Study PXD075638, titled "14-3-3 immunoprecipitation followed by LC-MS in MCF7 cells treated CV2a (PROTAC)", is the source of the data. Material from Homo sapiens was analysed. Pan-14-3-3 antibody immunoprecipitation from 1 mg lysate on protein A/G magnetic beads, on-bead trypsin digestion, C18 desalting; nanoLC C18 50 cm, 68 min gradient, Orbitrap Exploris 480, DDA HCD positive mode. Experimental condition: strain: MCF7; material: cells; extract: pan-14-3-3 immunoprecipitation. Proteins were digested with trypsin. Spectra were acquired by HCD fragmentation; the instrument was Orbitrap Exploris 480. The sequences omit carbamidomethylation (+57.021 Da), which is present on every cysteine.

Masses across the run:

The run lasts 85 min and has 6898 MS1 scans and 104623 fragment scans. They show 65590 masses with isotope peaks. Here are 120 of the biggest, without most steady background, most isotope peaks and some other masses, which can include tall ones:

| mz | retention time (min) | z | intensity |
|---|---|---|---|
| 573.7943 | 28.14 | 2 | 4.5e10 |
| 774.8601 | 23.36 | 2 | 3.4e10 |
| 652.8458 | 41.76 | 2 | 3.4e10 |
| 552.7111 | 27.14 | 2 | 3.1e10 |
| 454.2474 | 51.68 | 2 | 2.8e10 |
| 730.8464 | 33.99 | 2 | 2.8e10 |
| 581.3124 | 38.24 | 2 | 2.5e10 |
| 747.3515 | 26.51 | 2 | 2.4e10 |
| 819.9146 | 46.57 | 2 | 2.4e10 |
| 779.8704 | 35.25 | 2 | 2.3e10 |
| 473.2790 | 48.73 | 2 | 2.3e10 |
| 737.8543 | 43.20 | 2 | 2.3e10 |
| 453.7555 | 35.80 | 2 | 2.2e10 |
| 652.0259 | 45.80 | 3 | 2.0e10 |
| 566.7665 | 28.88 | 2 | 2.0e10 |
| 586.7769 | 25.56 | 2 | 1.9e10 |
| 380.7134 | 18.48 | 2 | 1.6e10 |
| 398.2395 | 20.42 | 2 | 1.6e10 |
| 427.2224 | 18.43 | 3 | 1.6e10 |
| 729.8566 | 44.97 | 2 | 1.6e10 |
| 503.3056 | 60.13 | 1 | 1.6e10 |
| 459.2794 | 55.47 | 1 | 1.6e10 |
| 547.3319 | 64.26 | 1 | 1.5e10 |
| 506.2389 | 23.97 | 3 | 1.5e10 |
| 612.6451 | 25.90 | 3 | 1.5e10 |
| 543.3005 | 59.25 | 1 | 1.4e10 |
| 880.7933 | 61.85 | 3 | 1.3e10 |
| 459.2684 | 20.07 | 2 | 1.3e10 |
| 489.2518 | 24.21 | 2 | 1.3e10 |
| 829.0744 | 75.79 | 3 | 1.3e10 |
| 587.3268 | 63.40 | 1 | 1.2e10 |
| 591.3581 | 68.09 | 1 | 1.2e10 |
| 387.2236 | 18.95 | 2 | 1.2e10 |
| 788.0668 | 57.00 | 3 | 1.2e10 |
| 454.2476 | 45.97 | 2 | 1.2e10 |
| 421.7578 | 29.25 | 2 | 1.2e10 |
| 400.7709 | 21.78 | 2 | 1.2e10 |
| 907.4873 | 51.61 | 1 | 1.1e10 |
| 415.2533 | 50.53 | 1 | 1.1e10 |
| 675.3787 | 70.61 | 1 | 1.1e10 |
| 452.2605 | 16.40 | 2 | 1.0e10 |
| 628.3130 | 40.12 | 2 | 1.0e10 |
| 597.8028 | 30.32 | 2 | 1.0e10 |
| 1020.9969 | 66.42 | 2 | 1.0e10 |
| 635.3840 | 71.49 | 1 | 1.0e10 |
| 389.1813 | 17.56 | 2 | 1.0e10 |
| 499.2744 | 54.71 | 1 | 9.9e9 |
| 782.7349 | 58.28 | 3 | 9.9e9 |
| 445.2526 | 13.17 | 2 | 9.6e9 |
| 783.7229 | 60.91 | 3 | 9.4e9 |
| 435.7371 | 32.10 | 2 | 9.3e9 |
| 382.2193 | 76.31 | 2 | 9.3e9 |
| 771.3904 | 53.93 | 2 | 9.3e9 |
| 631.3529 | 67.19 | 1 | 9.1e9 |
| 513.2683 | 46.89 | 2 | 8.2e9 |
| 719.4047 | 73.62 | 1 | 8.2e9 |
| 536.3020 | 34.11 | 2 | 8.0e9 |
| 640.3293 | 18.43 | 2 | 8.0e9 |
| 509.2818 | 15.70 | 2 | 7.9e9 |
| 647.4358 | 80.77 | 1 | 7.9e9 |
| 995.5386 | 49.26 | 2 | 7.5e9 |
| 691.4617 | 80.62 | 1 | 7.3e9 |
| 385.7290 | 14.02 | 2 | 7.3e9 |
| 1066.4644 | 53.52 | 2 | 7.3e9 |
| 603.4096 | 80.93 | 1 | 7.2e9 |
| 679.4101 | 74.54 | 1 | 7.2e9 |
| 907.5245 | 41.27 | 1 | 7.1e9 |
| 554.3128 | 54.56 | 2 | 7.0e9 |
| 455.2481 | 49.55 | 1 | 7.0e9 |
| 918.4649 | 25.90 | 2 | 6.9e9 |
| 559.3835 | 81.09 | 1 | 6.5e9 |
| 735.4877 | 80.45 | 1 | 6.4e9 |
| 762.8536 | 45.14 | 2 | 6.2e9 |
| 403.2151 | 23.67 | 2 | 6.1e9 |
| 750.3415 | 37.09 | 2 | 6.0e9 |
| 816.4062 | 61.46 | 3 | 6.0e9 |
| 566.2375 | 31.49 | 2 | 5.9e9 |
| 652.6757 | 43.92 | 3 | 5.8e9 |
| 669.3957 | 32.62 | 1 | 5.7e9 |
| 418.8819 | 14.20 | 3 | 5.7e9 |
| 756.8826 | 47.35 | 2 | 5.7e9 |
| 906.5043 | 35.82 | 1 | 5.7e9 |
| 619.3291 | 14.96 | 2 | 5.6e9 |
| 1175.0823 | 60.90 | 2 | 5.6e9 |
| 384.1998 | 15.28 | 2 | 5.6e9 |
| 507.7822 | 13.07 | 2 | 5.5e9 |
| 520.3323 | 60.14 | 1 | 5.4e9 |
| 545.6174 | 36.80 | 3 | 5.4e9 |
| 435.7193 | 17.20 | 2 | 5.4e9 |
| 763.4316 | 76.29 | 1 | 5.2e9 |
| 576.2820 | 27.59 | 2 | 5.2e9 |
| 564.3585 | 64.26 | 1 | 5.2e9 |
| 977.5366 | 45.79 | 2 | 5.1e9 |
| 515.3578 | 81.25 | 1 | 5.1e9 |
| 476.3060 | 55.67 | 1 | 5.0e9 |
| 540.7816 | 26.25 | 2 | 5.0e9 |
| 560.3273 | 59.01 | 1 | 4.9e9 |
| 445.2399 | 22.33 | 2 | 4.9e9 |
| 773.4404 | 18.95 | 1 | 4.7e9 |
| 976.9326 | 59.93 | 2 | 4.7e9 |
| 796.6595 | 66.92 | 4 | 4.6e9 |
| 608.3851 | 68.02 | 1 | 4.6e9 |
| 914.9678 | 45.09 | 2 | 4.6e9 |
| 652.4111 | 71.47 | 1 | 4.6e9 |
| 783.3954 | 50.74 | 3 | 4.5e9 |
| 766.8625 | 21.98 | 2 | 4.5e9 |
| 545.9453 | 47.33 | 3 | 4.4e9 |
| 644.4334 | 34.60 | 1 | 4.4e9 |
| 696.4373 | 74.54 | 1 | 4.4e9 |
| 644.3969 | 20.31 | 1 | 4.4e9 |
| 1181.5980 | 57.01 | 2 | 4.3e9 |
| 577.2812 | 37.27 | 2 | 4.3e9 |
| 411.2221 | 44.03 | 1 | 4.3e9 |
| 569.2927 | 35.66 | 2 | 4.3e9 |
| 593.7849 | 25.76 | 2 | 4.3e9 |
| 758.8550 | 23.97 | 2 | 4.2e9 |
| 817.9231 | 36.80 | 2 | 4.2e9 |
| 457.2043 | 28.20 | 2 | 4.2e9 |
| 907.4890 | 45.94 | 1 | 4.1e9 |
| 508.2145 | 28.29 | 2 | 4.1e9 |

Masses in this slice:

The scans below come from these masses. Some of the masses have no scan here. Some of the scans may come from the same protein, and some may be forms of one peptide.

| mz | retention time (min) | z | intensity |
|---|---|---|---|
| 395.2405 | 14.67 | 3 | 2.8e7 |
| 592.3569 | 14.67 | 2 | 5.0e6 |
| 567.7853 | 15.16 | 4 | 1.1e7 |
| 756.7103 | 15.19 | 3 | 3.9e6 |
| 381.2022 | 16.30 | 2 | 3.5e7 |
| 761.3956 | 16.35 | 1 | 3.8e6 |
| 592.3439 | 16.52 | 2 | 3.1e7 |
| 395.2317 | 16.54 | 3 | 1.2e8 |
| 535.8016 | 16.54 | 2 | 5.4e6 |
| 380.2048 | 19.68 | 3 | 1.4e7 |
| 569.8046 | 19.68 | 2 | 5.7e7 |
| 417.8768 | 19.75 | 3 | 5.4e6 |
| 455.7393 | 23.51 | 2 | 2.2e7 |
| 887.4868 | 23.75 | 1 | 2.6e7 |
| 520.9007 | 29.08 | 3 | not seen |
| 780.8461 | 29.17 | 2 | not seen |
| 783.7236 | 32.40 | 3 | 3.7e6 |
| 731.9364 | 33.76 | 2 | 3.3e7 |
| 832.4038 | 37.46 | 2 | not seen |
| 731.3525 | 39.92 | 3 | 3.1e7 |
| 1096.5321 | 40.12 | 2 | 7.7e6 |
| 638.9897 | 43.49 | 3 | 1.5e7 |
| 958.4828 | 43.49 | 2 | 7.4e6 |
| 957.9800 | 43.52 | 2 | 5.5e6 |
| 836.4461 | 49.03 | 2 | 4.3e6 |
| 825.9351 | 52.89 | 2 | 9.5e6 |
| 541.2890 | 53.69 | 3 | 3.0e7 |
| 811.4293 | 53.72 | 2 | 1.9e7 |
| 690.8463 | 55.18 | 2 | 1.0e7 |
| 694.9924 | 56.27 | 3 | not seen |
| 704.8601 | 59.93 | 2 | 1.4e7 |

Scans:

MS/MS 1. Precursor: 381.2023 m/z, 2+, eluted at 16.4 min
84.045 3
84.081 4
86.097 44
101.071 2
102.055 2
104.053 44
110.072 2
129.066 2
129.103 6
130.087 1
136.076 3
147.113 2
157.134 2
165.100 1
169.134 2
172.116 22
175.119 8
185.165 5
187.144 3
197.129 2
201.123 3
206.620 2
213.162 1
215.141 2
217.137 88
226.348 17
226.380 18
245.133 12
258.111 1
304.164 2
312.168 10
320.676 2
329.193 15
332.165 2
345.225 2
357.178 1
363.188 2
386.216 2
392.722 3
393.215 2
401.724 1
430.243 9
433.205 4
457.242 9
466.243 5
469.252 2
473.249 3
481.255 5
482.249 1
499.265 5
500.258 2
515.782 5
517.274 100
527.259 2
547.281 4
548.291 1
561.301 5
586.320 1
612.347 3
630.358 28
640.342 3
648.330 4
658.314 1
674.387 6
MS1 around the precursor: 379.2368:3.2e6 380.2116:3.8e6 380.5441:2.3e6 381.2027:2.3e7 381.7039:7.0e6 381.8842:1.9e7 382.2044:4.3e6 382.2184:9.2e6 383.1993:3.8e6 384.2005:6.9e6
Sequences that fit:
#1 MLSTPGR, very strong
Protein: TBC1 domain family member 1 (TBC1D1, Q86TI0)
Interpreted peaks: 175.119 -> y1, 329.193 -> y3, 430.243 -> y4, 517.274 -> y5, 630.358 -> y6, 245.133 -> b2, 332.165 -> b3, 312.168 -> y3-NH3, 206.620 -> y4-H2O^2, 499.265 -> y5-H2O, 612.347 -> y6-H2O, 217.137 -> a2, 201.123 -> internal LS, 86.097 -> imm L/I, 104.053 -> imm M

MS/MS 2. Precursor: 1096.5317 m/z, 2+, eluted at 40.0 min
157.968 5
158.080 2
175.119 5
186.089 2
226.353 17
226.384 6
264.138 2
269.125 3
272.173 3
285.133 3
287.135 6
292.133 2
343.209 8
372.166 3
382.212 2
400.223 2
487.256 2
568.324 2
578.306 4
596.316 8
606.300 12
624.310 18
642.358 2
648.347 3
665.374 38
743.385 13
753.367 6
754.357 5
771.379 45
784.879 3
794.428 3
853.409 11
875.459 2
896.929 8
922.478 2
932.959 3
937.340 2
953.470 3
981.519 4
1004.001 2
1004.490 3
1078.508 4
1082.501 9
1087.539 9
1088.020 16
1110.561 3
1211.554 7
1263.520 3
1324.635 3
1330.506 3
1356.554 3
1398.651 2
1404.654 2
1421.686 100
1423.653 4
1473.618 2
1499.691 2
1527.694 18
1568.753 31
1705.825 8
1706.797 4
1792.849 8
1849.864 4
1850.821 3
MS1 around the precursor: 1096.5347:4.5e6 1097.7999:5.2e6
Sequences that fit:
#1 ANTLSHFPIECQEPPQPAR, very strong
Protein: TBC1 domain family member 1 (TBC1D1, Q86TI0)
Interpreted peaks: 175.119 -> y1, 343.209 -> y3, 568.324 -> y5, 665.374 -> y6, 794.428 -> y7, 922.478 -> y8, 1082.501 -> y9, 1211.554 -> y10, 1324.635 -> y11, 1421.686 -> y12, 1568.753 -> y13, 784.879 -> y13^2, 1705.825 -> y14, 853.409 -> y14^2, 1792.849 -> y15, 896.929 -> y15^2, 953.470 -> y16^2, 1004.001 -> y17^2, 186.089 -> b2, 287.135 -> b3, 400.223 -> b4, 487.256 -> b5, 624.310 -> b6, 771.379 -> b7, 981.519 -> b9, 1110.561 -> b10, 1398.651 -> b12, 1527.694 -> b13, 1849.864 -> b16, 648.347 -> y6-NH3, 1404.654 -> y12-NH3, 269.125 -> b3-H2O, 382.212 -> b4-H2O, 606.300 -> b6-H2O, 753.367 -> b7-H2O, 754.357 -> b7-NH3, 596.316 -> a6, 743.385 -> a7, 1499.691 -> a13, 1087.539 -> prec-H2O^2, 1088.020 -> prec-NH3^2, 285.133 -> internal HF, 372.166 -> internal SHF

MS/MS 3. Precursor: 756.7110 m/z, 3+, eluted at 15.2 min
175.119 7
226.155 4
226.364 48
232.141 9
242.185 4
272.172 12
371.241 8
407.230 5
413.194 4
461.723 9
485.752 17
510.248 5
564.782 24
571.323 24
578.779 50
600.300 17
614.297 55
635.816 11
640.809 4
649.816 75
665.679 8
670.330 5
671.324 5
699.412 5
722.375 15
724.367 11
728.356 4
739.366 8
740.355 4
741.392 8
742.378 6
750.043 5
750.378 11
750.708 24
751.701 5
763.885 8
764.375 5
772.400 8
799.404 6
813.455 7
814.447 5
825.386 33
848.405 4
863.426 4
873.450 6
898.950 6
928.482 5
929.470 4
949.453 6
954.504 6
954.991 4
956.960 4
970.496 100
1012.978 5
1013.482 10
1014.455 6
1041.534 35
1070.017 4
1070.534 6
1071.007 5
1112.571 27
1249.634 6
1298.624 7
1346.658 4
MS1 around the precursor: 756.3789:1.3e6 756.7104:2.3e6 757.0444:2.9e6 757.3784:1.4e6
Sequences that fit:
#1 GSESPRPNPPHAAPTGSQEPVR, very strong
Protein: TBC1 domain family member 1 (TBC1D1, Q86TI0)
Interpreted peaks: 175.119 -> y1, 371.241 -> y3, 772.400 -> y7, 873.450 -> y8, 970.496 -> y9, 485.752 -> y9^2, 1041.534 -> y10, 1112.571 -> y11, 1249.634 -> y12, 722.375 -> y14^2, 954.504 -> y18^2, 665.679 -> y19^3, 614.297 -> b6, 825.386 -> b8, 413.194 -> b8^2, 461.723 -> b9^2, 510.248 -> b10^2, 578.779 -> b11^2, 1298.624 -> b13, 649.816 -> b13^2, 949.453 -> b19^2, 640.809 -> b13-H2O^2, 740.355 -> b15-NH3^2, 750.708 -> prec-H2O^3

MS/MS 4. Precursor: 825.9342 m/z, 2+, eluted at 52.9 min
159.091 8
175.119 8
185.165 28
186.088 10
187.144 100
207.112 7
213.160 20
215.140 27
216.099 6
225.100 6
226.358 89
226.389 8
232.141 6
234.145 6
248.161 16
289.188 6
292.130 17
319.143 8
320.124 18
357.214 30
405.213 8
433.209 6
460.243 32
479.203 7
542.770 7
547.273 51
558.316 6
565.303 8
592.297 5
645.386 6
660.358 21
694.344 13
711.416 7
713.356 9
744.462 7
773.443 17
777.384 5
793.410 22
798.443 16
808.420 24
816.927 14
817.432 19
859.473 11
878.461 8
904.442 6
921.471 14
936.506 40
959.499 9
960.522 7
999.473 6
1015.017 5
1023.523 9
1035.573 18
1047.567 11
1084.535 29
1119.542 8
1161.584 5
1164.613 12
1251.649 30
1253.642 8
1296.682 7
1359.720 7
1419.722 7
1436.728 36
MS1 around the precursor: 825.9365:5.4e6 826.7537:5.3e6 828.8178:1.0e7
Sequences that fit:
#1 TIGQSEVYLISPDTK, very strong
Protein: TBC1 domain family member 1 (TBC1D1, Q86TI0)
Interpreted peaks: 248.161 -> y2, 460.243 -> y4, 547.273 -> y5, 660.358 -> y6, 773.443 -> y7, 936.506 -> y8, 1035.573 -> y9, 1164.613 -> y10, 1251.649 -> y11, 1436.728 -> y13, 215.140 -> b2, 187.144 -> a2, 816.927 -> prec-H2O^2, 186.088 -> internal GQ, 216.099 -> internal QS, 817.432 -> prec-H2O^2+i

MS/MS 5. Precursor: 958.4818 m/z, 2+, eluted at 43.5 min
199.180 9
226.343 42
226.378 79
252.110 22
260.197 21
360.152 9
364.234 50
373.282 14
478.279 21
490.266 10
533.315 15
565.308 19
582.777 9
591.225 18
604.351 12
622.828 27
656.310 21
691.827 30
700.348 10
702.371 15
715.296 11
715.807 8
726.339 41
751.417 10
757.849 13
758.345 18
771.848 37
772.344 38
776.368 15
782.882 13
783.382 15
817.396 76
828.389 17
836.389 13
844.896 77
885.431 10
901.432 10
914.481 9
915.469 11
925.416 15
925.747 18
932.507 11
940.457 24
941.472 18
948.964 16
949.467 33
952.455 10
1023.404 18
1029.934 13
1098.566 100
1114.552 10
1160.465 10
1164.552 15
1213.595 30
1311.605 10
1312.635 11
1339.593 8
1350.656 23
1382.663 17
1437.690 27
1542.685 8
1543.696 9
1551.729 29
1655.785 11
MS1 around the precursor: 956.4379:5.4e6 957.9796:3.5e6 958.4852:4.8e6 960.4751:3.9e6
Sequences that fit:
#1 LIHNSHDPSYFACLIK at M+1, very strong
Protein: TBC1 domain family member 1 (TBC1D1, Q86TI0)
Interpreted peaks: 260.197 -> y2, 373.282 -> y3, 533.315 -> y4, 604.351 -> y5, 751.417 -> y6, 914.481 -> y7, 1098.566 -> y9, 1213.595 -> y10, 1350.656 -> y11, 1437.690 -> y12, 1551.729 -> y13, 776.368 -> y13^2, 844.896 -> y14^2, 901.432 -> y15^2, 364.234 -> b3, 478.279 -> b4, 565.308 -> b5, 702.371 -> b6, 817.396 -> b7, 1164.552 -> b10, 582.777 -> b10^2, 1311.605 -> b11, 656.310 -> b11^2, 1382.663 -> b12, 691.827 -> b12^2, 1542.685 -> b13, 771.848 -> b13^2, 1655.785 -> b14, 828.389 -> b14^2, 836.389 -> y14-NH3^2, 199.180 -> a2, 948.964 -> prec-H2O^2, 949.467 -> prec-NH3^2, 252.110 -> internal HN, 772.344 -> b13^2+i, 1543.696 -> b13+i

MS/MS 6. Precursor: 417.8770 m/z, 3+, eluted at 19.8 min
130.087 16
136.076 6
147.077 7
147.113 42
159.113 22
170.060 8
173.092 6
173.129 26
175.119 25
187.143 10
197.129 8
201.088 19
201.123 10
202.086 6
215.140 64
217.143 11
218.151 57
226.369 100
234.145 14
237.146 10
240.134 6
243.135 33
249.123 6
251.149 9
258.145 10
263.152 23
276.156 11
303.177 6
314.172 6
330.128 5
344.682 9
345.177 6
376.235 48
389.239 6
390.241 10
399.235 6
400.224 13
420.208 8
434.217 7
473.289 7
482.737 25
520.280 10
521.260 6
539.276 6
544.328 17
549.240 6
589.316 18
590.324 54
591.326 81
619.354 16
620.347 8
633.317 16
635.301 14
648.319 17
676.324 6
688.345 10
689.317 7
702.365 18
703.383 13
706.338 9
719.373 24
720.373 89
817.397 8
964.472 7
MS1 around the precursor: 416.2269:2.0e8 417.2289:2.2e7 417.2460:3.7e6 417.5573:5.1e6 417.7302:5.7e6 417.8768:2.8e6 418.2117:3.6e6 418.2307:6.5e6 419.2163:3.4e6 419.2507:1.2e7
Sequences that fit:
#1 SSIFECKPQR, strong
Protein: TBC1 domain family member 1 (TBC1D1, Q86TI0)
Interpreted peaks: 175.119 -> y1, 303.177 -> y2, 400.224 -> y3, 688.345 -> y5, 344.682 -> y5^2, 817.397 -> y6, 964.472 -> y7, 482.737 -> y7^2, 539.276 -> y8^2, 147.077 -> a2

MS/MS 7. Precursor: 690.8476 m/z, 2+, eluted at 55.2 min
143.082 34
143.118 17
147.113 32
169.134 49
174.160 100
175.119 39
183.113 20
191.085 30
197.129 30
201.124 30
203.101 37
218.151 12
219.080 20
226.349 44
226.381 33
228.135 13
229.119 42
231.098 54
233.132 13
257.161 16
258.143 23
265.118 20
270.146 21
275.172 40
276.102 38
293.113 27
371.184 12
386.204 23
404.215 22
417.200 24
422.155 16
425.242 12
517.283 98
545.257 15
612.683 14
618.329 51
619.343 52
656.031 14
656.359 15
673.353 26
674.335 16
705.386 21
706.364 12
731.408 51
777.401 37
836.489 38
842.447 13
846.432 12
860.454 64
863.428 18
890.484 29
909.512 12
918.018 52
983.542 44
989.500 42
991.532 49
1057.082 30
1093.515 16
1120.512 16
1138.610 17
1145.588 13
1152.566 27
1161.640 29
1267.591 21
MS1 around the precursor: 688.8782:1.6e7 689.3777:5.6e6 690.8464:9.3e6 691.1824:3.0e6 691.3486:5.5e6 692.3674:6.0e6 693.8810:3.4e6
Sequences that fit:
#1 LDYEEITPCLK, strong
Protein: TBC1 domain family member 1 (TBC1D1, Q86TI0)
Interpreted peaks: 147.113 -> y1, 517.283 -> y4, 618.329 -> y5, 731.408 -> y6, 860.454 -> y7, 989.500 -> y8, 1152.566 -> y9, 1267.591 -> y10, 229.119 -> b2, 842.447 -> y7-H2O, 201.124 -> a2, 422.155 -> internal YEE

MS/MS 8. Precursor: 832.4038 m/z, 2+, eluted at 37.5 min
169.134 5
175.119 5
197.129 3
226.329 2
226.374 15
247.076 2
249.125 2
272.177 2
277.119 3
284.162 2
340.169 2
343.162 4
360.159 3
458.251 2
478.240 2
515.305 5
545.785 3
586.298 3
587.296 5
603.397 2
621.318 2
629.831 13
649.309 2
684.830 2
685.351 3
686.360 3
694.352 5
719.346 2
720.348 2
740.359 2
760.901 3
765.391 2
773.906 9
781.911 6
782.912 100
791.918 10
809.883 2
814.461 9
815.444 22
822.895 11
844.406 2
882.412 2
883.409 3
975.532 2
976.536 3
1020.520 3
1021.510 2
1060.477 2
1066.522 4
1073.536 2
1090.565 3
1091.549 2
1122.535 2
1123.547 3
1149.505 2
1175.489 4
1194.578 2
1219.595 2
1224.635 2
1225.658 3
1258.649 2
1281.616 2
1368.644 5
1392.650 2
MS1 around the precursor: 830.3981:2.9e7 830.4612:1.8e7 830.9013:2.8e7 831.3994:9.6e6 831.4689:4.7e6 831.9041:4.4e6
Sequences that fit:
#1 FEEPAPLSYDSRPR, strong
Protein: Tight junction protein 1 (TJP1, Q07157)
Interpreted peaks: 175.119 -> y1, 272.177 -> y2, 515.305 -> y4, 1090.565 -> y9, 545.785 -> y9^2, 1258.649 -> y11, 629.831 -> y11^2, 694.352 -> y12^2, 277.119 -> b2, 1149.505 -> b10, 1392.650 -> b12, 1073.536 -> y9-NH3, 621.318 -> y11-NH3^2, 685.351 -> y12-H2O^2, 249.125 -> a2

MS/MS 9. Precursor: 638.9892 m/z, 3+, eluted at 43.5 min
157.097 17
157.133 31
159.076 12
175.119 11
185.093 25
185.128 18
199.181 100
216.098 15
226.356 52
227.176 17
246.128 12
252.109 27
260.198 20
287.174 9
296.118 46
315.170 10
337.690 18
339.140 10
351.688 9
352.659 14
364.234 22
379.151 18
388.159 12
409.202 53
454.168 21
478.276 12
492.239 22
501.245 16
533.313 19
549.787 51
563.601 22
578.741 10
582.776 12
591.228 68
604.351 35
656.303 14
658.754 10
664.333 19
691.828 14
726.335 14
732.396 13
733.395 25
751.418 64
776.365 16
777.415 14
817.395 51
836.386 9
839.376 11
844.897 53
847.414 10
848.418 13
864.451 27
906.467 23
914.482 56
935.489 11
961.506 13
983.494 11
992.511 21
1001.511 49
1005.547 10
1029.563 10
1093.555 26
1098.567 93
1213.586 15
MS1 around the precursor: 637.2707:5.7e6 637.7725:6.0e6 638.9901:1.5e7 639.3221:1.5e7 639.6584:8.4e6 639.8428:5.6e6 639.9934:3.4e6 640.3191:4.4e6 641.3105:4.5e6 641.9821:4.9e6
Sequences that fit:
#1 LIHNSHDPSYFACLIK, very strong
Protein: TBC1 domain family member 1 (TBC1D1, Q86TI0)
Interpreted peaks: 260.198 -> y2, 533.313 -> y4, 604.351 -> y5, 751.418 -> y6, 914.482 -> y7, 1001.511 -> y8, 1098.567 -> y9, 549.787 -> y9^2, 1213.586 -> y10, 776.365 -> y13^2, 844.897 -> y14^2, 563.601 -> y14^3, 227.176 -> b2, 364.234 -> b3, 478.276 -> b4, 351.688 -> b6^2, 817.395 -> b7, 409.202 -> b7^2, 501.245 -> b9^2, 582.776 -> b10^2, 656.303 -> b11^2, 691.828 -> b12^2, 983.494 -> y8-H2O, 836.386 -> y14-NH3^2, 492.239 -> b9-H2O^2, 199.181 -> a2, 157.097 -> internal PS-CO, 185.093 -> internal PS, 252.109 -> internal HN, 339.140 -> internal HNS, 454.168 -> internal NSHD

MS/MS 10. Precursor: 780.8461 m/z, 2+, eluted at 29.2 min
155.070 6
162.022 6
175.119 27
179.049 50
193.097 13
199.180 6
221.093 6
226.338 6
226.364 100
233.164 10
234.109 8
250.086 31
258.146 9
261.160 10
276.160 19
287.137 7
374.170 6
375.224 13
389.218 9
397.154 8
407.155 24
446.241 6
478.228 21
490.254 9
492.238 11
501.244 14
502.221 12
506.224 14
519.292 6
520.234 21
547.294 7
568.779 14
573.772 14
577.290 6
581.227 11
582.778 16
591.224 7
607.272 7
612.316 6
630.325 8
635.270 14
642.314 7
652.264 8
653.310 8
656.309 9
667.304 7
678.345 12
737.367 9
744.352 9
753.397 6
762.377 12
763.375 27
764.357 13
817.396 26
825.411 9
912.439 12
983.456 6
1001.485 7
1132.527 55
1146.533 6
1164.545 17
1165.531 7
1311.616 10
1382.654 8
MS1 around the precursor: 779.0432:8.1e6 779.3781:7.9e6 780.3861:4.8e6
Compared with scan 9, this peptide measures about 354.27 Da lighter. Shared peaks include that scan's b7, b9^2, b10^2 and b11^2. Shifted by that mass: scan 9's y4 to 179.049 (y1 here), y5 to 250.086 (y2 here), y6 to 397.154 (y3 here).
Sequences that fit:
#1 LIHNSHDPSYFAC, moderate
Protein: TBC1 domain family member 1 (TBC1D1, Q86TI0), if the peptide is right
Interpreted peaks: 179.049 -> y1, 250.086 -> y2, 397.154 -> y3, 817.396 -> b7, 1001.485 -> b9, 501.244 -> b9^2, 1164.545 -> b10, 582.778 -> b10^2, 1311.616 -> b11, 656.309 -> b11^2, 1382.654 -> b12, 547.294 -> b5-H2O, 492.238 -> b9-H2O^2, 1146.533 -> b10-H2O, 573.772 -> b10-H2O^2, 199.180 -> a2

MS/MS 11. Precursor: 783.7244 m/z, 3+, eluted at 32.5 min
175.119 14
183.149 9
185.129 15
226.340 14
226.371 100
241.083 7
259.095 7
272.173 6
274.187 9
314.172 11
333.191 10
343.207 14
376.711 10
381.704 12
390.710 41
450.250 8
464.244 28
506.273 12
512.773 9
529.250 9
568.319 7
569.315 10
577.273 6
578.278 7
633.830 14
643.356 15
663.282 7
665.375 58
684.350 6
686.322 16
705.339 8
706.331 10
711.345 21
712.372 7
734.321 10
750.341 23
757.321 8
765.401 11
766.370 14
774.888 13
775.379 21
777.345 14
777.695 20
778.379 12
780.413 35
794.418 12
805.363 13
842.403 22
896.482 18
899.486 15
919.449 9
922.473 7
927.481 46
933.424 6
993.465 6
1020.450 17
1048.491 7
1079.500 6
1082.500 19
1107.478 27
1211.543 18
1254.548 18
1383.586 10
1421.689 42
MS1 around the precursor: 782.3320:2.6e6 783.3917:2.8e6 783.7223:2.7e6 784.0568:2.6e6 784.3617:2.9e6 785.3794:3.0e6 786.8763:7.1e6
Sequences that fit:
#1 RANTLSHFPIECQEPPQPAR at M+1, very strong
Protein: TBC1 domain family member 1 (TBC1D1, Q86TI0)
Interpreted peaks: 175.119 -> y1, 343.207 -> y3, 568.319 -> y5, 665.375 -> y6, 333.191 -> y6^2, 794.418 -> y7, 922.473 -> y8, 1082.500 -> y9, 1211.543 -> y10, 1421.689 -> y12, 711.345 -> y12^2, 643.356 -> b6, 780.413 -> b7, 390.710 -> b7^2, 927.481 -> b8, 464.244 -> b8^2, 512.773 -> b9^2, 569.315 -> b10^2, 633.830 -> b11^2, 842.403 -> b14^2, 381.704 -> b7-H2O^2, 705.339 -> b12-NH3^2, 899.486 -> a8, 757.321 -> internal PIECQE

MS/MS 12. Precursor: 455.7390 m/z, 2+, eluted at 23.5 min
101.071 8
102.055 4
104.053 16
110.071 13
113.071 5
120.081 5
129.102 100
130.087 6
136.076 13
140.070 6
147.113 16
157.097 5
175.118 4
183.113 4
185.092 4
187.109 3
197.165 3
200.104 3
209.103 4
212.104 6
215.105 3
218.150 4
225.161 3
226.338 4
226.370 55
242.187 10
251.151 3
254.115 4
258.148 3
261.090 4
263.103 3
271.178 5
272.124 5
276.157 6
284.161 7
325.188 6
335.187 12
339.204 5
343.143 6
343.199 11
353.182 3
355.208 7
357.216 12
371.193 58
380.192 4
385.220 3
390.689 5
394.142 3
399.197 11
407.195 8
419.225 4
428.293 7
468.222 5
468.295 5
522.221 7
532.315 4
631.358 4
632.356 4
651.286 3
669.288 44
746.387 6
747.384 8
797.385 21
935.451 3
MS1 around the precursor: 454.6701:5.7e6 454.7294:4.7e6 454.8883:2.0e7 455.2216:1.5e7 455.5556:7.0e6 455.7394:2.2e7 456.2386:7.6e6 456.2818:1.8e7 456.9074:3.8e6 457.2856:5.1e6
Sequences that fit:
#1 IKFDMEK, very strong
Protein: TBC1 domain family member 1 (TBC1D1, Q86TI0)
Interpreted peaks: 147.113 -> y1, 276.157 -> y2, 407.195 -> y3, 522.221 -> y4, 669.288 -> y5, 797.385 -> y6, 399.197 -> y6^2, 242.187 -> b2, 129.102 -> y1-H2O, 130.087 -> y1-NH3, 258.148 -> y2-H2O, 651.286 -> y5-H2O, 390.689 -> y6-NH3^2, 225.161 -> b2-NH3, 394.142 -> internal FDM, 102.055 -> imm E, 104.053 -> imm M, 120.081 -> imm F
Likely interfering peptide: QTAQGMDYLHAK [z=3] - 218.150 -> y2, 355.208 -> y3, 468.295 -> y4, 631.358 -> y5, 746.387 -> y6

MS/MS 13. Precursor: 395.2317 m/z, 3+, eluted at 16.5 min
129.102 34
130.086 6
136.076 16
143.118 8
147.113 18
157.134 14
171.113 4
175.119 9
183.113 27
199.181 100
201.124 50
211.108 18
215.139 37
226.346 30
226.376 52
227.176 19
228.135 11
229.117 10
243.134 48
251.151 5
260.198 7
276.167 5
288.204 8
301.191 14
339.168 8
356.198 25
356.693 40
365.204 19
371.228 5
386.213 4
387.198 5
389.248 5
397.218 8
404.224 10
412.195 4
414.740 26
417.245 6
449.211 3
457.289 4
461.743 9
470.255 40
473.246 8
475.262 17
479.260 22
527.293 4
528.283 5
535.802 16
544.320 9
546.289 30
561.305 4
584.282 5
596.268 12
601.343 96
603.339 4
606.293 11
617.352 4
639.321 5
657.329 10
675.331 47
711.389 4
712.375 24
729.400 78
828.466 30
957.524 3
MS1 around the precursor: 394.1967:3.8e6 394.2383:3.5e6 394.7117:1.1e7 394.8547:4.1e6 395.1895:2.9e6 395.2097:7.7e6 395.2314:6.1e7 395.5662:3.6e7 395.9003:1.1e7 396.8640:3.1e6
Sequences that fit:
#1 LLEVQGSRPGK, very strong
Protein: Serine/threonine-protein phosphatase PP1-alpha catalytic subunit (PPP1CA, P62136)
Interpreted peaks: 147.113 -> y1, 301.191 -> y3, 457.289 -> y4, 544.320 -> y5, 601.343 -> y6, 729.400 -> y7, 365.204 -> y7^2, 828.466 -> y8, 414.740 -> y8^2, 479.260 -> y9^2, 535.802 -> y10^2, 227.176 -> b2, 129.102 -> y1-H2O, 130.086 -> y1-NH3, 527.293 -> y5-NH3, 711.389 -> y7-H2O, 712.375 -> y7-NH3, 356.198 -> y7-H2O^2, 356.693 -> y7-NH3^2, 470.255 -> y9-H2O^2, 199.181 -> a2, 201.124 -> internal EV-CO, 211.108 -> internal EV-H2O, 215.139 -> internal LE-CO, 228.135 -> internal VQ, 229.117 -> internal EV, 243.134 -> internal LE

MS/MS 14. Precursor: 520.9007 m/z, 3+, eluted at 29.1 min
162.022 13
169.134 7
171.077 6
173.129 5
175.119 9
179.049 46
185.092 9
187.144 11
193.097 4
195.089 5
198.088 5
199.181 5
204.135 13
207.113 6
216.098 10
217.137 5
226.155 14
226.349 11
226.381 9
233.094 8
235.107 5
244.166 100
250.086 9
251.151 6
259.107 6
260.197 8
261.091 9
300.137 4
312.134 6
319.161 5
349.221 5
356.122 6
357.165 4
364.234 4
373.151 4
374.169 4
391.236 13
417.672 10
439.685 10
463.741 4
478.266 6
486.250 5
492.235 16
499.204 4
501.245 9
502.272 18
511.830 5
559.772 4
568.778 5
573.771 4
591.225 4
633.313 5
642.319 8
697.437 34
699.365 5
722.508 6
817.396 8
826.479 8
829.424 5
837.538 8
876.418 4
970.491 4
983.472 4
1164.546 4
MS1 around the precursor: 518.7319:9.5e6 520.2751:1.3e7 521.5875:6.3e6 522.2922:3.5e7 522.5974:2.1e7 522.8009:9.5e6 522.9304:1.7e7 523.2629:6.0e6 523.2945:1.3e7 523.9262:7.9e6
Relative to scan 9, the neutral mass is about 354.27 Da lighter. The peaks in common include that scan's b3, b7 and b9^2. Moved by the same mass: that scan's y4 to 179.049 (y1 here), y5 to 250.086 (y2 here).
Sequences that fit:
#1 LIHNSHDPSYFAC, very strong
Protein: TBC1 domain family member 1 (TBC1D1, Q86TI0)
Interpreted peaks: 179.049 -> y1, 250.086 -> y2, 364.234 -> b3, 817.396 -> b7, 501.245 -> b9^2, 1164.546 -> b10, 983.472 -> b9-H2O, 492.235 -> b9-H2O^2, 573.771 -> b10-H2O^2, 199.181 -> a2

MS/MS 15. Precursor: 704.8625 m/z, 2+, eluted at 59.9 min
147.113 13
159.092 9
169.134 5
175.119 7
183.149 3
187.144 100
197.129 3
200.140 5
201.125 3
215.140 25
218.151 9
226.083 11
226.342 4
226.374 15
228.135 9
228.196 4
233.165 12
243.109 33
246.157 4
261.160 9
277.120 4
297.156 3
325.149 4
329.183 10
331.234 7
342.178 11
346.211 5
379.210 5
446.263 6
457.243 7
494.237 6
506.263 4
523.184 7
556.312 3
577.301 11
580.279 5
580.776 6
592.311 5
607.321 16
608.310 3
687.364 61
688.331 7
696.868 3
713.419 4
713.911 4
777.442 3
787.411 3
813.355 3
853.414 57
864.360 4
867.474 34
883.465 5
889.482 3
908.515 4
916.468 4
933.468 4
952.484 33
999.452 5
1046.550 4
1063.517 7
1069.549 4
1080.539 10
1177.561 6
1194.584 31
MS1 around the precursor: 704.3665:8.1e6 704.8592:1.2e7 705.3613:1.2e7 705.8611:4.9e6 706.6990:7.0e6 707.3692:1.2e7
Sequences that fit:
#1 TINQVFEMDIAK, very strong
Protein: TBC1 domain family member 1 (TBC1D1, Q86TI0)
Interpreted peaks: 147.113 -> y1, 218.151 -> y2, 331.234 -> y3, 446.263 -> y4, 577.301 -> y5, 853.414 -> y7, 952.484 -> y8, 1080.539 -> y9, 1194.584 -> y10, 215.140 -> b2, 329.183 -> b3, 457.243 -> b4, 556.312 -> b5, 200.140 -> y2-H2O, 201.125 -> y2-NH3, 688.331 -> y6-H2O, 1063.517 -> y9-NH3, 1177.561 -> y10-NH3, 197.129 -> b2-H2O, 187.144 -> a2, 228.135 -> internal IN, 243.109 -> internal NQ, 277.120 -> internal FE, 342.178 -> internal NQV, 523.184 -> internal FEMD

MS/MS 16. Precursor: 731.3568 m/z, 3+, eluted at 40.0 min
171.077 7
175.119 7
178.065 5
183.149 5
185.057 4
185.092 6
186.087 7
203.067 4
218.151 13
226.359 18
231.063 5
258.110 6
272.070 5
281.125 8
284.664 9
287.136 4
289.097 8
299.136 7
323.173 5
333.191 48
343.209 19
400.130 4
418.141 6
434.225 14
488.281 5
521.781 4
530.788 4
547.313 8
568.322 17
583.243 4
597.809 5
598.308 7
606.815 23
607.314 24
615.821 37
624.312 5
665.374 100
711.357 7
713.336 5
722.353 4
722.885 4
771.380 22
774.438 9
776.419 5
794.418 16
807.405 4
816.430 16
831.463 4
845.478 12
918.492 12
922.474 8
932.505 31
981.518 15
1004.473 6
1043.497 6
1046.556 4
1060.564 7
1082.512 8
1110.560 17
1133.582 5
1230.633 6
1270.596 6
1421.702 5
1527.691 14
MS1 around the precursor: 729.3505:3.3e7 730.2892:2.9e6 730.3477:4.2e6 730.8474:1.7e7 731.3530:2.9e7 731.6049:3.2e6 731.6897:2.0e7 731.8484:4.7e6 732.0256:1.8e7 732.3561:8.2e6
Same neutral mass as scan 2, at another charge and at about the same time. Recurring here: that scan's b13, y1, y3, y5, y6, y7, y8 and y9.
Sequences that fit:
#1 ANTLSHFPIECQEPPQPAR, very strong
Protein: TBC1 domain family member 1 (TBC1D1, Q86TI0)
Interpreted peaks: 175.119 -> y1, 343.209 -> y3, 568.322 -> y5, 284.664 -> y5^2, 665.374 -> y6, 333.191 -> y6^2, 794.418 -> y7, 922.474 -> y8, 1082.512 -> y9, 186.087 -> b2, 287.136 -> b3, 624.312 -> b6, 771.380 -> b7, 981.518 -> b9, 1110.560 -> b10, 1270.596 -> b11, 1527.691 -> b13, 258.110 -> internal QE, 289.097 -> internal CQ, 323.173 -> internal PPQ, 400.130 -> internal ECQ-H2O, 418.141 -> internal ECQ
Likely interfering peptide: DDPSQSTNVLGEAK [z=2] - 218.151 -> y2, 231.063 -> b2, 831.463 -> y8, 918.492 -> y9, 1046.556 -> y10, 1133.582 -> y11, 1230.633 -> y12

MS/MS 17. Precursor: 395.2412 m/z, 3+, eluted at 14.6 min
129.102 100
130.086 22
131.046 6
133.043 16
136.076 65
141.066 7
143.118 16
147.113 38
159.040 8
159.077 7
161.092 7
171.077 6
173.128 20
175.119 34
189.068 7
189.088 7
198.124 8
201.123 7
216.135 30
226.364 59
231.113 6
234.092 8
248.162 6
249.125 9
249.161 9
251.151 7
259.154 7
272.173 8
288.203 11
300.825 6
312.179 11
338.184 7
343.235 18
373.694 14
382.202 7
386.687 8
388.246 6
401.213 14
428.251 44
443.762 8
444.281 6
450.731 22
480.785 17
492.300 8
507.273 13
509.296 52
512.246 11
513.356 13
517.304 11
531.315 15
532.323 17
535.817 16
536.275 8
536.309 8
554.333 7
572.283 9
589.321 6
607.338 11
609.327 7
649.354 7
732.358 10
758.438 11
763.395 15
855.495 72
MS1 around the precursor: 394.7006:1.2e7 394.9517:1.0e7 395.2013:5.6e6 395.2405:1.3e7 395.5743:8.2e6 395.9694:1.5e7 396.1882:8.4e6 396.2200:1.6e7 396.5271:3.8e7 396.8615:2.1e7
Sequences that fit:
#1 ISKPGAVSTPVK, very strong
Protein: Tight junction protein 1 (TJP1, Q07157)
Interpreted peaks: 147.113 -> y1, 343.235 -> y3, 444.281 -> y4, 531.315 -> y5, 758.438 -> y8, 855.495 -> y9, 428.251 -> y9^2, 492.300 -> y10^2, 535.817 -> y11^2, 201.123 -> b2, 554.333 -> b6, 129.102 -> y1-H2O, 130.086 -> y1-NH3, 173.128 -> a2

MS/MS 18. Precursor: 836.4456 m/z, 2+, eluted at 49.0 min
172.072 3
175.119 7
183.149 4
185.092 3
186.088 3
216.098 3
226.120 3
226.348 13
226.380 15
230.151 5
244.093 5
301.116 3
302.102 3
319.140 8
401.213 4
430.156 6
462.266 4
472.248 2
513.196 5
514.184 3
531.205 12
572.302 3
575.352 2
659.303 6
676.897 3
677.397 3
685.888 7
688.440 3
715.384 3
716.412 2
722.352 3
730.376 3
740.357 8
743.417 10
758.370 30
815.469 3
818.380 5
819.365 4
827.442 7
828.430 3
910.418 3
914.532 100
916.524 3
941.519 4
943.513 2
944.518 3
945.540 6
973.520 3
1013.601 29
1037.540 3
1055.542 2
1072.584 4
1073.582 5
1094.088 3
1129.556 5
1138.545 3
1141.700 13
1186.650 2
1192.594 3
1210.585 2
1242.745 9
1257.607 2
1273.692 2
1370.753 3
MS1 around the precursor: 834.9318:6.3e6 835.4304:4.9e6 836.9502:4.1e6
Sequences that fit:
#1 ADDQTKVPEIISSIR, strong
Protein: TBC1 domain family member 1 (TBC1D1, Q86TI0)
Interpreted peaks: 175.119 -> y1, 462.266 -> y4, 575.352 -> y5, 688.440 -> y6, 914.532 -> y8, 1013.601 -> y9, 1141.700 -> y10, 1242.745 -> y11, 743.417 -> y13^2, 302.102 -> b3, 430.156 -> b4, 531.205 -> b5, 659.303 -> b6, 758.370 -> b7, 676.897 -> y12-H2O^2, 677.397 -> y12-NH3^2, 513.196 -> b5-H2O, 514.184 -> b5-NH3, 740.357 -> b7-H2O, 730.376 -> a7, 827.442 -> prec-H2O^2, 216.098 -> internal DQ-CO, 230.151 -> internal TK, 244.093 -> internal DQ

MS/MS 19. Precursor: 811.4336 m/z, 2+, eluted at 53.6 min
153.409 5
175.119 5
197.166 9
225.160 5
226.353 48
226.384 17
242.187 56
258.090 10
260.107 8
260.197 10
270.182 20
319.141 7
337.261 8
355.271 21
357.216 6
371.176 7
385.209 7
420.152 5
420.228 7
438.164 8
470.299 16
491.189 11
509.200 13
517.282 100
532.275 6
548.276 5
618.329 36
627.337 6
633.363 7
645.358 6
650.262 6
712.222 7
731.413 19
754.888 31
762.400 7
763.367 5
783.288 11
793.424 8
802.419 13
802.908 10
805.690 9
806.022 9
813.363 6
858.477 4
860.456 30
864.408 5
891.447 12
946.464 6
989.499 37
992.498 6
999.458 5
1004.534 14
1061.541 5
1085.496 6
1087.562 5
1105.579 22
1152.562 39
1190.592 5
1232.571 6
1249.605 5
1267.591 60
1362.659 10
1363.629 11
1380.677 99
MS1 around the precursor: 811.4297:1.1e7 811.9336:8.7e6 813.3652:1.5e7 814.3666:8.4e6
Against scan 7, the neutral mass is about 241.17 Da heavier. Recurring here: scan 7's y4, y5, y6, y7, y8, y9 and y10. Shifted by that mass: scan 7's b2 to 470.299 (b4 here).
Sequences that fit:
#1 LKLDYEEITPCLK, very strong
Protein: TBC1 domain family member 1 (TBC1D1, Q86TI0)
Interpreted peaks: 260.197 -> y2, 420.228 -> y3, 517.282 -> y4, 618.329 -> y5, 731.413 -> y6, 860.456 -> y7, 989.499 -> y8, 1152.562 -> y9, 1267.591 -> y10, 1380.677 -> y11, 754.888 -> y12^2, 242.187 -> b2, 355.271 -> b3, 470.299 -> b4, 633.363 -> b5, 762.400 -> b6, 891.447 -> b7, 1004.534 -> b8, 1105.579 -> b9, 1362.659 -> b11, 225.160 -> b2-NH3, 337.261 -> b3-H2O, 1087.562 -> b9-H2O, 802.419 -> prec-H2O^2, 258.090 -> internal PC, 357.216 -> internal KLD, 371.176 -> internal PCL

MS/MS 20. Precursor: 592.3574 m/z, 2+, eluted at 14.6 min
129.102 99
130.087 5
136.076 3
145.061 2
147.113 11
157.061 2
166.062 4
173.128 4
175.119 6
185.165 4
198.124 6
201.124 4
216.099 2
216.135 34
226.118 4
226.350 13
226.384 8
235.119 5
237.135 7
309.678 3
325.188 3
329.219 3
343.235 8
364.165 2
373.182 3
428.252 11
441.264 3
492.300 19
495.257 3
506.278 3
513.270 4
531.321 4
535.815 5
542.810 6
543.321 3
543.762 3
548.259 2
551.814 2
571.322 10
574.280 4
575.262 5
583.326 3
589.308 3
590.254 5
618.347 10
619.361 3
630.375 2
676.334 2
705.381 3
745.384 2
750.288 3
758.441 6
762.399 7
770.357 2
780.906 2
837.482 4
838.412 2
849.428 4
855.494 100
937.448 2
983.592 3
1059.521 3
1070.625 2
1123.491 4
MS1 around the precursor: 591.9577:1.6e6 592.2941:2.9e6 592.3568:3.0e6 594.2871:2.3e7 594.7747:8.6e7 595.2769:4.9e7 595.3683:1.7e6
Same neutral mass as scan 17, at another charge and at about the same time. Shared peaks include that scan's y1, y3, y5, y8, y9, y9^2, y10^2 and y11^2.
Sequences that fit:
#1 ISKPGAVSTPVK, very strong
Protein: Tight junction protein 1 (TJP1, Q07157)
Interpreted peaks: 147.113 -> y1, 343.235 -> y3, 531.321 -> y5, 758.441 -> y8, 855.494 -> y9, 428.252 -> y9^2, 983.592 -> y10, 492.300 -> y10^2, 1070.625 -> y11, 535.815 -> y11^2, 201.124 -> b2, 329.219 -> b3, 129.102 -> y1-H2O, 130.087 -> y1-NH3, 837.482 -> y9-H2O, 173.128 -> a2, 226.118 -> internal PGA, 325.188 -> internal PGAV, 513.270 -> internal PGAVST

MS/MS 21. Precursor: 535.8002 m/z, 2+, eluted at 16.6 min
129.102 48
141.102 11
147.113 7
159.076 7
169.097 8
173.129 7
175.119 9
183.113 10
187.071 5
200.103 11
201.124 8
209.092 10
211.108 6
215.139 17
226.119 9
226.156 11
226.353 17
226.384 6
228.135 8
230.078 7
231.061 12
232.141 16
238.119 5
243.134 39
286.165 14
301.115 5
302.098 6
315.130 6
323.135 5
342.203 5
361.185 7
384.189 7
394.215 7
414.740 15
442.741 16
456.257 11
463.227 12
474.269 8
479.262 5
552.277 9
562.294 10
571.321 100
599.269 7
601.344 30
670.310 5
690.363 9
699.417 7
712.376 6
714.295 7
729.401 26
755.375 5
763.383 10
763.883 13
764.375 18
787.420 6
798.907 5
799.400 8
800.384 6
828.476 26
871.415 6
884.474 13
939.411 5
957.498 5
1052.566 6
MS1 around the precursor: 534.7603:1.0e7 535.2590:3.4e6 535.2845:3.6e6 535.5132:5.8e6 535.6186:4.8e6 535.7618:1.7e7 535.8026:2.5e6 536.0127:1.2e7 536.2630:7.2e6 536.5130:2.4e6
Relative to scan 13, the neutral mass is about 113.09 Da lighter. The two peak together, so the shorter may have broken off the longer in the ion source. Recurring here: scan 13's y1, y6, y7, y8, y8^2 and y9^2.
Sequences that fit:
#1 LEVQGSRPGK, very strong
Protein: Serine/threonine-protein phosphatase PP1-alpha catalytic subunit (PPP1CA, P62136)
Interpreted peaks: 147.113 -> y1, 601.344 -> y6, 729.401 -> y7, 828.476 -> y8, 414.740 -> y8^2, 957.498 -> y9, 479.262 -> y9^2, 243.134 -> b2, 342.203 -> b3, 129.102 -> y1-H2O, 712.376 -> y7-NH3, 215.139 -> a2

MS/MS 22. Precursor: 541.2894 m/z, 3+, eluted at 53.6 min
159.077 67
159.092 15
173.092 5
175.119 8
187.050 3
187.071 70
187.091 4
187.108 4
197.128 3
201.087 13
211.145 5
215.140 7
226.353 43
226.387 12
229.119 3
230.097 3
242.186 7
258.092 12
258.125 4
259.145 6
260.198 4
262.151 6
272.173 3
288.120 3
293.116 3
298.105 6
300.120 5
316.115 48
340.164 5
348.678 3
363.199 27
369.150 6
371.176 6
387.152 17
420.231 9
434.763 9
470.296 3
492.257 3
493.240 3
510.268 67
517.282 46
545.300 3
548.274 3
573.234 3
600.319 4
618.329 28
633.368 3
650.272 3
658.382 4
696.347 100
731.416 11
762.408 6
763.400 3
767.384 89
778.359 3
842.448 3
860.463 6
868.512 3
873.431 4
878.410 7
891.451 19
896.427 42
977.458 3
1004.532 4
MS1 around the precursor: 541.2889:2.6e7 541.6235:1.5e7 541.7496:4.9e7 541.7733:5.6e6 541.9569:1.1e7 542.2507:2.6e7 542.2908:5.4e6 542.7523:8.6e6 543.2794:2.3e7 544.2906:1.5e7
Same neutral mass as scan 19, at another charge and at about the same time. Recurring here: scan 19's b7, b8, y2, y3, y4, y5, y6 and y7.
Sequences that fit:
#1 LKLDYEEITPCLK, very strong
Protein: TBC1 domain family member 1 (TBC1D1, Q86TI0)
Interpreted peaks: 260.198 -> y2, 420.231 -> y3, 517.282 -> y4, 259.145 -> y4^2, 618.329 -> y5, 731.416 -> y6, 860.463 -> y7, 242.186 -> b2, 470.296 -> b4, 633.368 -> b5, 762.408 -> b6, 891.451 -> b7, 1004.532 -> b8, 600.319 -> y5-H2O, 842.448 -> y7-H2O, 873.431 -> b7-H2O
Likely interfering peptide: DAEAWFTSR [z=2] - 175.119 -> y1, 187.071 -> b2, 262.151 -> y2, 316.115 -> b3, 363.199 -> y3, 387.152 -> b4, 510.268 -> y4, 573.234 -> b5, 696.347 -> y5, 767.384 -> y6, 896.427 -> y7

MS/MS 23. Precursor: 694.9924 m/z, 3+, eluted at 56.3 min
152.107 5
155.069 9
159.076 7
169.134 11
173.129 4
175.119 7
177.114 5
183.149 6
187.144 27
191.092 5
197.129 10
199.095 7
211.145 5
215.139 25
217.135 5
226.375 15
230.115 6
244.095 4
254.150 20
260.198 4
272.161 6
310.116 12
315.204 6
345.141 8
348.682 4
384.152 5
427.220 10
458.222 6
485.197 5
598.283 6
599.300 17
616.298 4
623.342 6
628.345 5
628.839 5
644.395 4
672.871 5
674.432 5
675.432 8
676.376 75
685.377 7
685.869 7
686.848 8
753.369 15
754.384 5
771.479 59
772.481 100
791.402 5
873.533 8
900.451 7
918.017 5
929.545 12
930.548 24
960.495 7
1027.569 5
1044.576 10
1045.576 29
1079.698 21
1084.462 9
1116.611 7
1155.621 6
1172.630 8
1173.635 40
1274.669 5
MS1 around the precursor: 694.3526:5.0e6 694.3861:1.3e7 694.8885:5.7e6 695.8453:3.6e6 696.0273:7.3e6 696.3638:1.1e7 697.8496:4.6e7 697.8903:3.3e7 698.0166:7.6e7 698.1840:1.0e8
Sequences that fit:
#1 SPLEPVCEDGPFGPPPEEK at M+2, strong
Protein: TBC1 domain family member 1 (TBC1D1, Q86TI0)
Interpreted peaks: 599.300 -> y5, 348.682 -> y6^2, 753.369 -> y7, 900.451 -> y8, 427.220 -> b4, 623.342 -> b6, 1084.462 -> b10

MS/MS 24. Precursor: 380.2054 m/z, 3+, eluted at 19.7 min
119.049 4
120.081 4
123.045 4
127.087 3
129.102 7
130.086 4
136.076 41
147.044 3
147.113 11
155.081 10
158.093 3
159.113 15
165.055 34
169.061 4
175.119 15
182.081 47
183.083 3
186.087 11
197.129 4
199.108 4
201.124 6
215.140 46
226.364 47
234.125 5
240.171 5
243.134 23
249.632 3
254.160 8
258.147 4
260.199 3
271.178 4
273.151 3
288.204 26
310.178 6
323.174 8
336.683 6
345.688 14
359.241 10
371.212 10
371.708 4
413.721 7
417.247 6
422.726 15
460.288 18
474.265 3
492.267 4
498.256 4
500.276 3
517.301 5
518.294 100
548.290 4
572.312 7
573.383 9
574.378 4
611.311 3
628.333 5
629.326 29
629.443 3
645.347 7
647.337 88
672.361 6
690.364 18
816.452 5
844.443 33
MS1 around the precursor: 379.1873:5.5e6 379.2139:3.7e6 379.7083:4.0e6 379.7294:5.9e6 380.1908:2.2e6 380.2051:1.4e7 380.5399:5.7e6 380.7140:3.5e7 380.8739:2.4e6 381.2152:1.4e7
Sequences that fit:
#1 RPHTPTPGIY, very strong
Protein: Transformer-2 protein homolog beta (TRA2B, P62995)
Interpreted peaks: 182.081 -> y1, 647.337 -> y6, 254.160 -> b2, 492.267 -> b4, 690.364 -> b6, 345.688 -> b6^2, 844.443 -> b8, 422.726 -> b8^2, 629.326 -> y6-H2O, 474.265 -> b4-H2O, 672.361 -> b6-H2O, 336.683 -> b6-H2O^2, 413.721 -> b8-H2O^2, 816.452 -> a8, 136.076 -> imm Y, 183.083 -> y1+i

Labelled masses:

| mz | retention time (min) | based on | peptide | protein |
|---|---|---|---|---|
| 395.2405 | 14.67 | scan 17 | ISKPGAVSTPVK | TJP1 |
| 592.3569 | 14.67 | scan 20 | ISKPGAVSTPVK | TJP1 |
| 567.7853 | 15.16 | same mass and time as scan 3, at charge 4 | GSESPRPNPPHAAPTGSQEPVR | TBC1D1 |
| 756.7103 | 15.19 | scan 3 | GSESPRPNPPHAAPTGSQEPVR | TBC1D1 |
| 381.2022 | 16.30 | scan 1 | MLSTPGR | TBC1D1 |
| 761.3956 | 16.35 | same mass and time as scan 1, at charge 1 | MLSTPGR | TBC1D1 |
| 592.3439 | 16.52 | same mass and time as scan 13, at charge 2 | LLEVQGSRPGK | PPP1CA |
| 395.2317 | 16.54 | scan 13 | LLEVQGSRPGK | PPP1CA |
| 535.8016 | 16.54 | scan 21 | LEVQGSRPGK | PPP1CA |
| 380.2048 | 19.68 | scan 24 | RPHTPTPGIY | TRA2B |
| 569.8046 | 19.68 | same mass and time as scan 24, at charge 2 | RPHTPTPGIY | TRA2B |
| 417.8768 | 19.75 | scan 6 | SSIFECKPQR | TBC1D1 |
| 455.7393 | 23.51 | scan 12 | IKFDMEK | TBC1D1 |
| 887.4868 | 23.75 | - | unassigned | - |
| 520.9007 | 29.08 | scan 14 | LIHNSHDPSYFAC | TBC1D1 |
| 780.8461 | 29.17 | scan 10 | LIHNSHDPSYFAC (uncertain) | TBC1D1, if the peptide is right |
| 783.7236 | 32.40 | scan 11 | RANTLSHFPIECQEPPQPAR at M+1 | TBC1D1 |
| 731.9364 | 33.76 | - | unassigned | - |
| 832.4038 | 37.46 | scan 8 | FEEPAPLSYDSRPR | TJP1 |
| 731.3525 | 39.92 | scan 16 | ANTLSHFPIECQEPPQPAR | TBC1D1 |
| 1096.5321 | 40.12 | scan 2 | ANTLSHFPIECQEPPQPAR | TBC1D1 |
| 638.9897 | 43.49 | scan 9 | LIHNSHDPSYFACLIK | TBC1D1 |
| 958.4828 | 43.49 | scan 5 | LIHNSHDPSYFACLIK at M+1 | TBC1D1 |
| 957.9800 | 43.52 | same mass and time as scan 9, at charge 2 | LIHNSHDPSYFACLIK | TBC1D1 |
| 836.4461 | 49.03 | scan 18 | ADDQTKVPEIISSIR | TBC1D1 |
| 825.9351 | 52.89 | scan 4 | TIGQSEVYLISPDTK | TBC1D1 |
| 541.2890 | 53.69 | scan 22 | LKLDYEEITPCLK | TBC1D1 |
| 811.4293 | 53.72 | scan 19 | LKLDYEEITPCLK | TBC1D1 |
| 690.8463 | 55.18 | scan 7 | LDYEEITPCLK | TBC1D1 |
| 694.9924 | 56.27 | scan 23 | SPLEPVCEDGPFGPPPEEK at M+2 | TBC1D1 |
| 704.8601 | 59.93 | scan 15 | TINQVFEMDIAK | TBC1D1 |

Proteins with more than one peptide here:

- Scans 1, 2, 3, 4, 5, 6, 7, 9, 11, 12, 14, 15, 16, 18, 19, 22 and 23: 14 peptides of TBC1 domain family member 1 (TBC1D1, Q86TI0). These scans cover residues 91-100, 104-119, 134-148, 208-229, 294-308, 593-612, 695-713, 756-768, 777-783, 786-792 and 1041-1052 of its 1168 residues. Scan 10 may belong here too.
- Scans 8, 17 and 20: 2 peptides of Tight junction protein 1 (TJP1, Q07157). These scans cover residues 346-357 and 1132-1145 of its 1748 residues.
- Scans 13 and 21: 2 peptides of Serine/threonine-protein phosphatase PP1-alpha catalytic subunit (PPP1CA, P62136). These scans cover residues 16-26 of its 330 residues.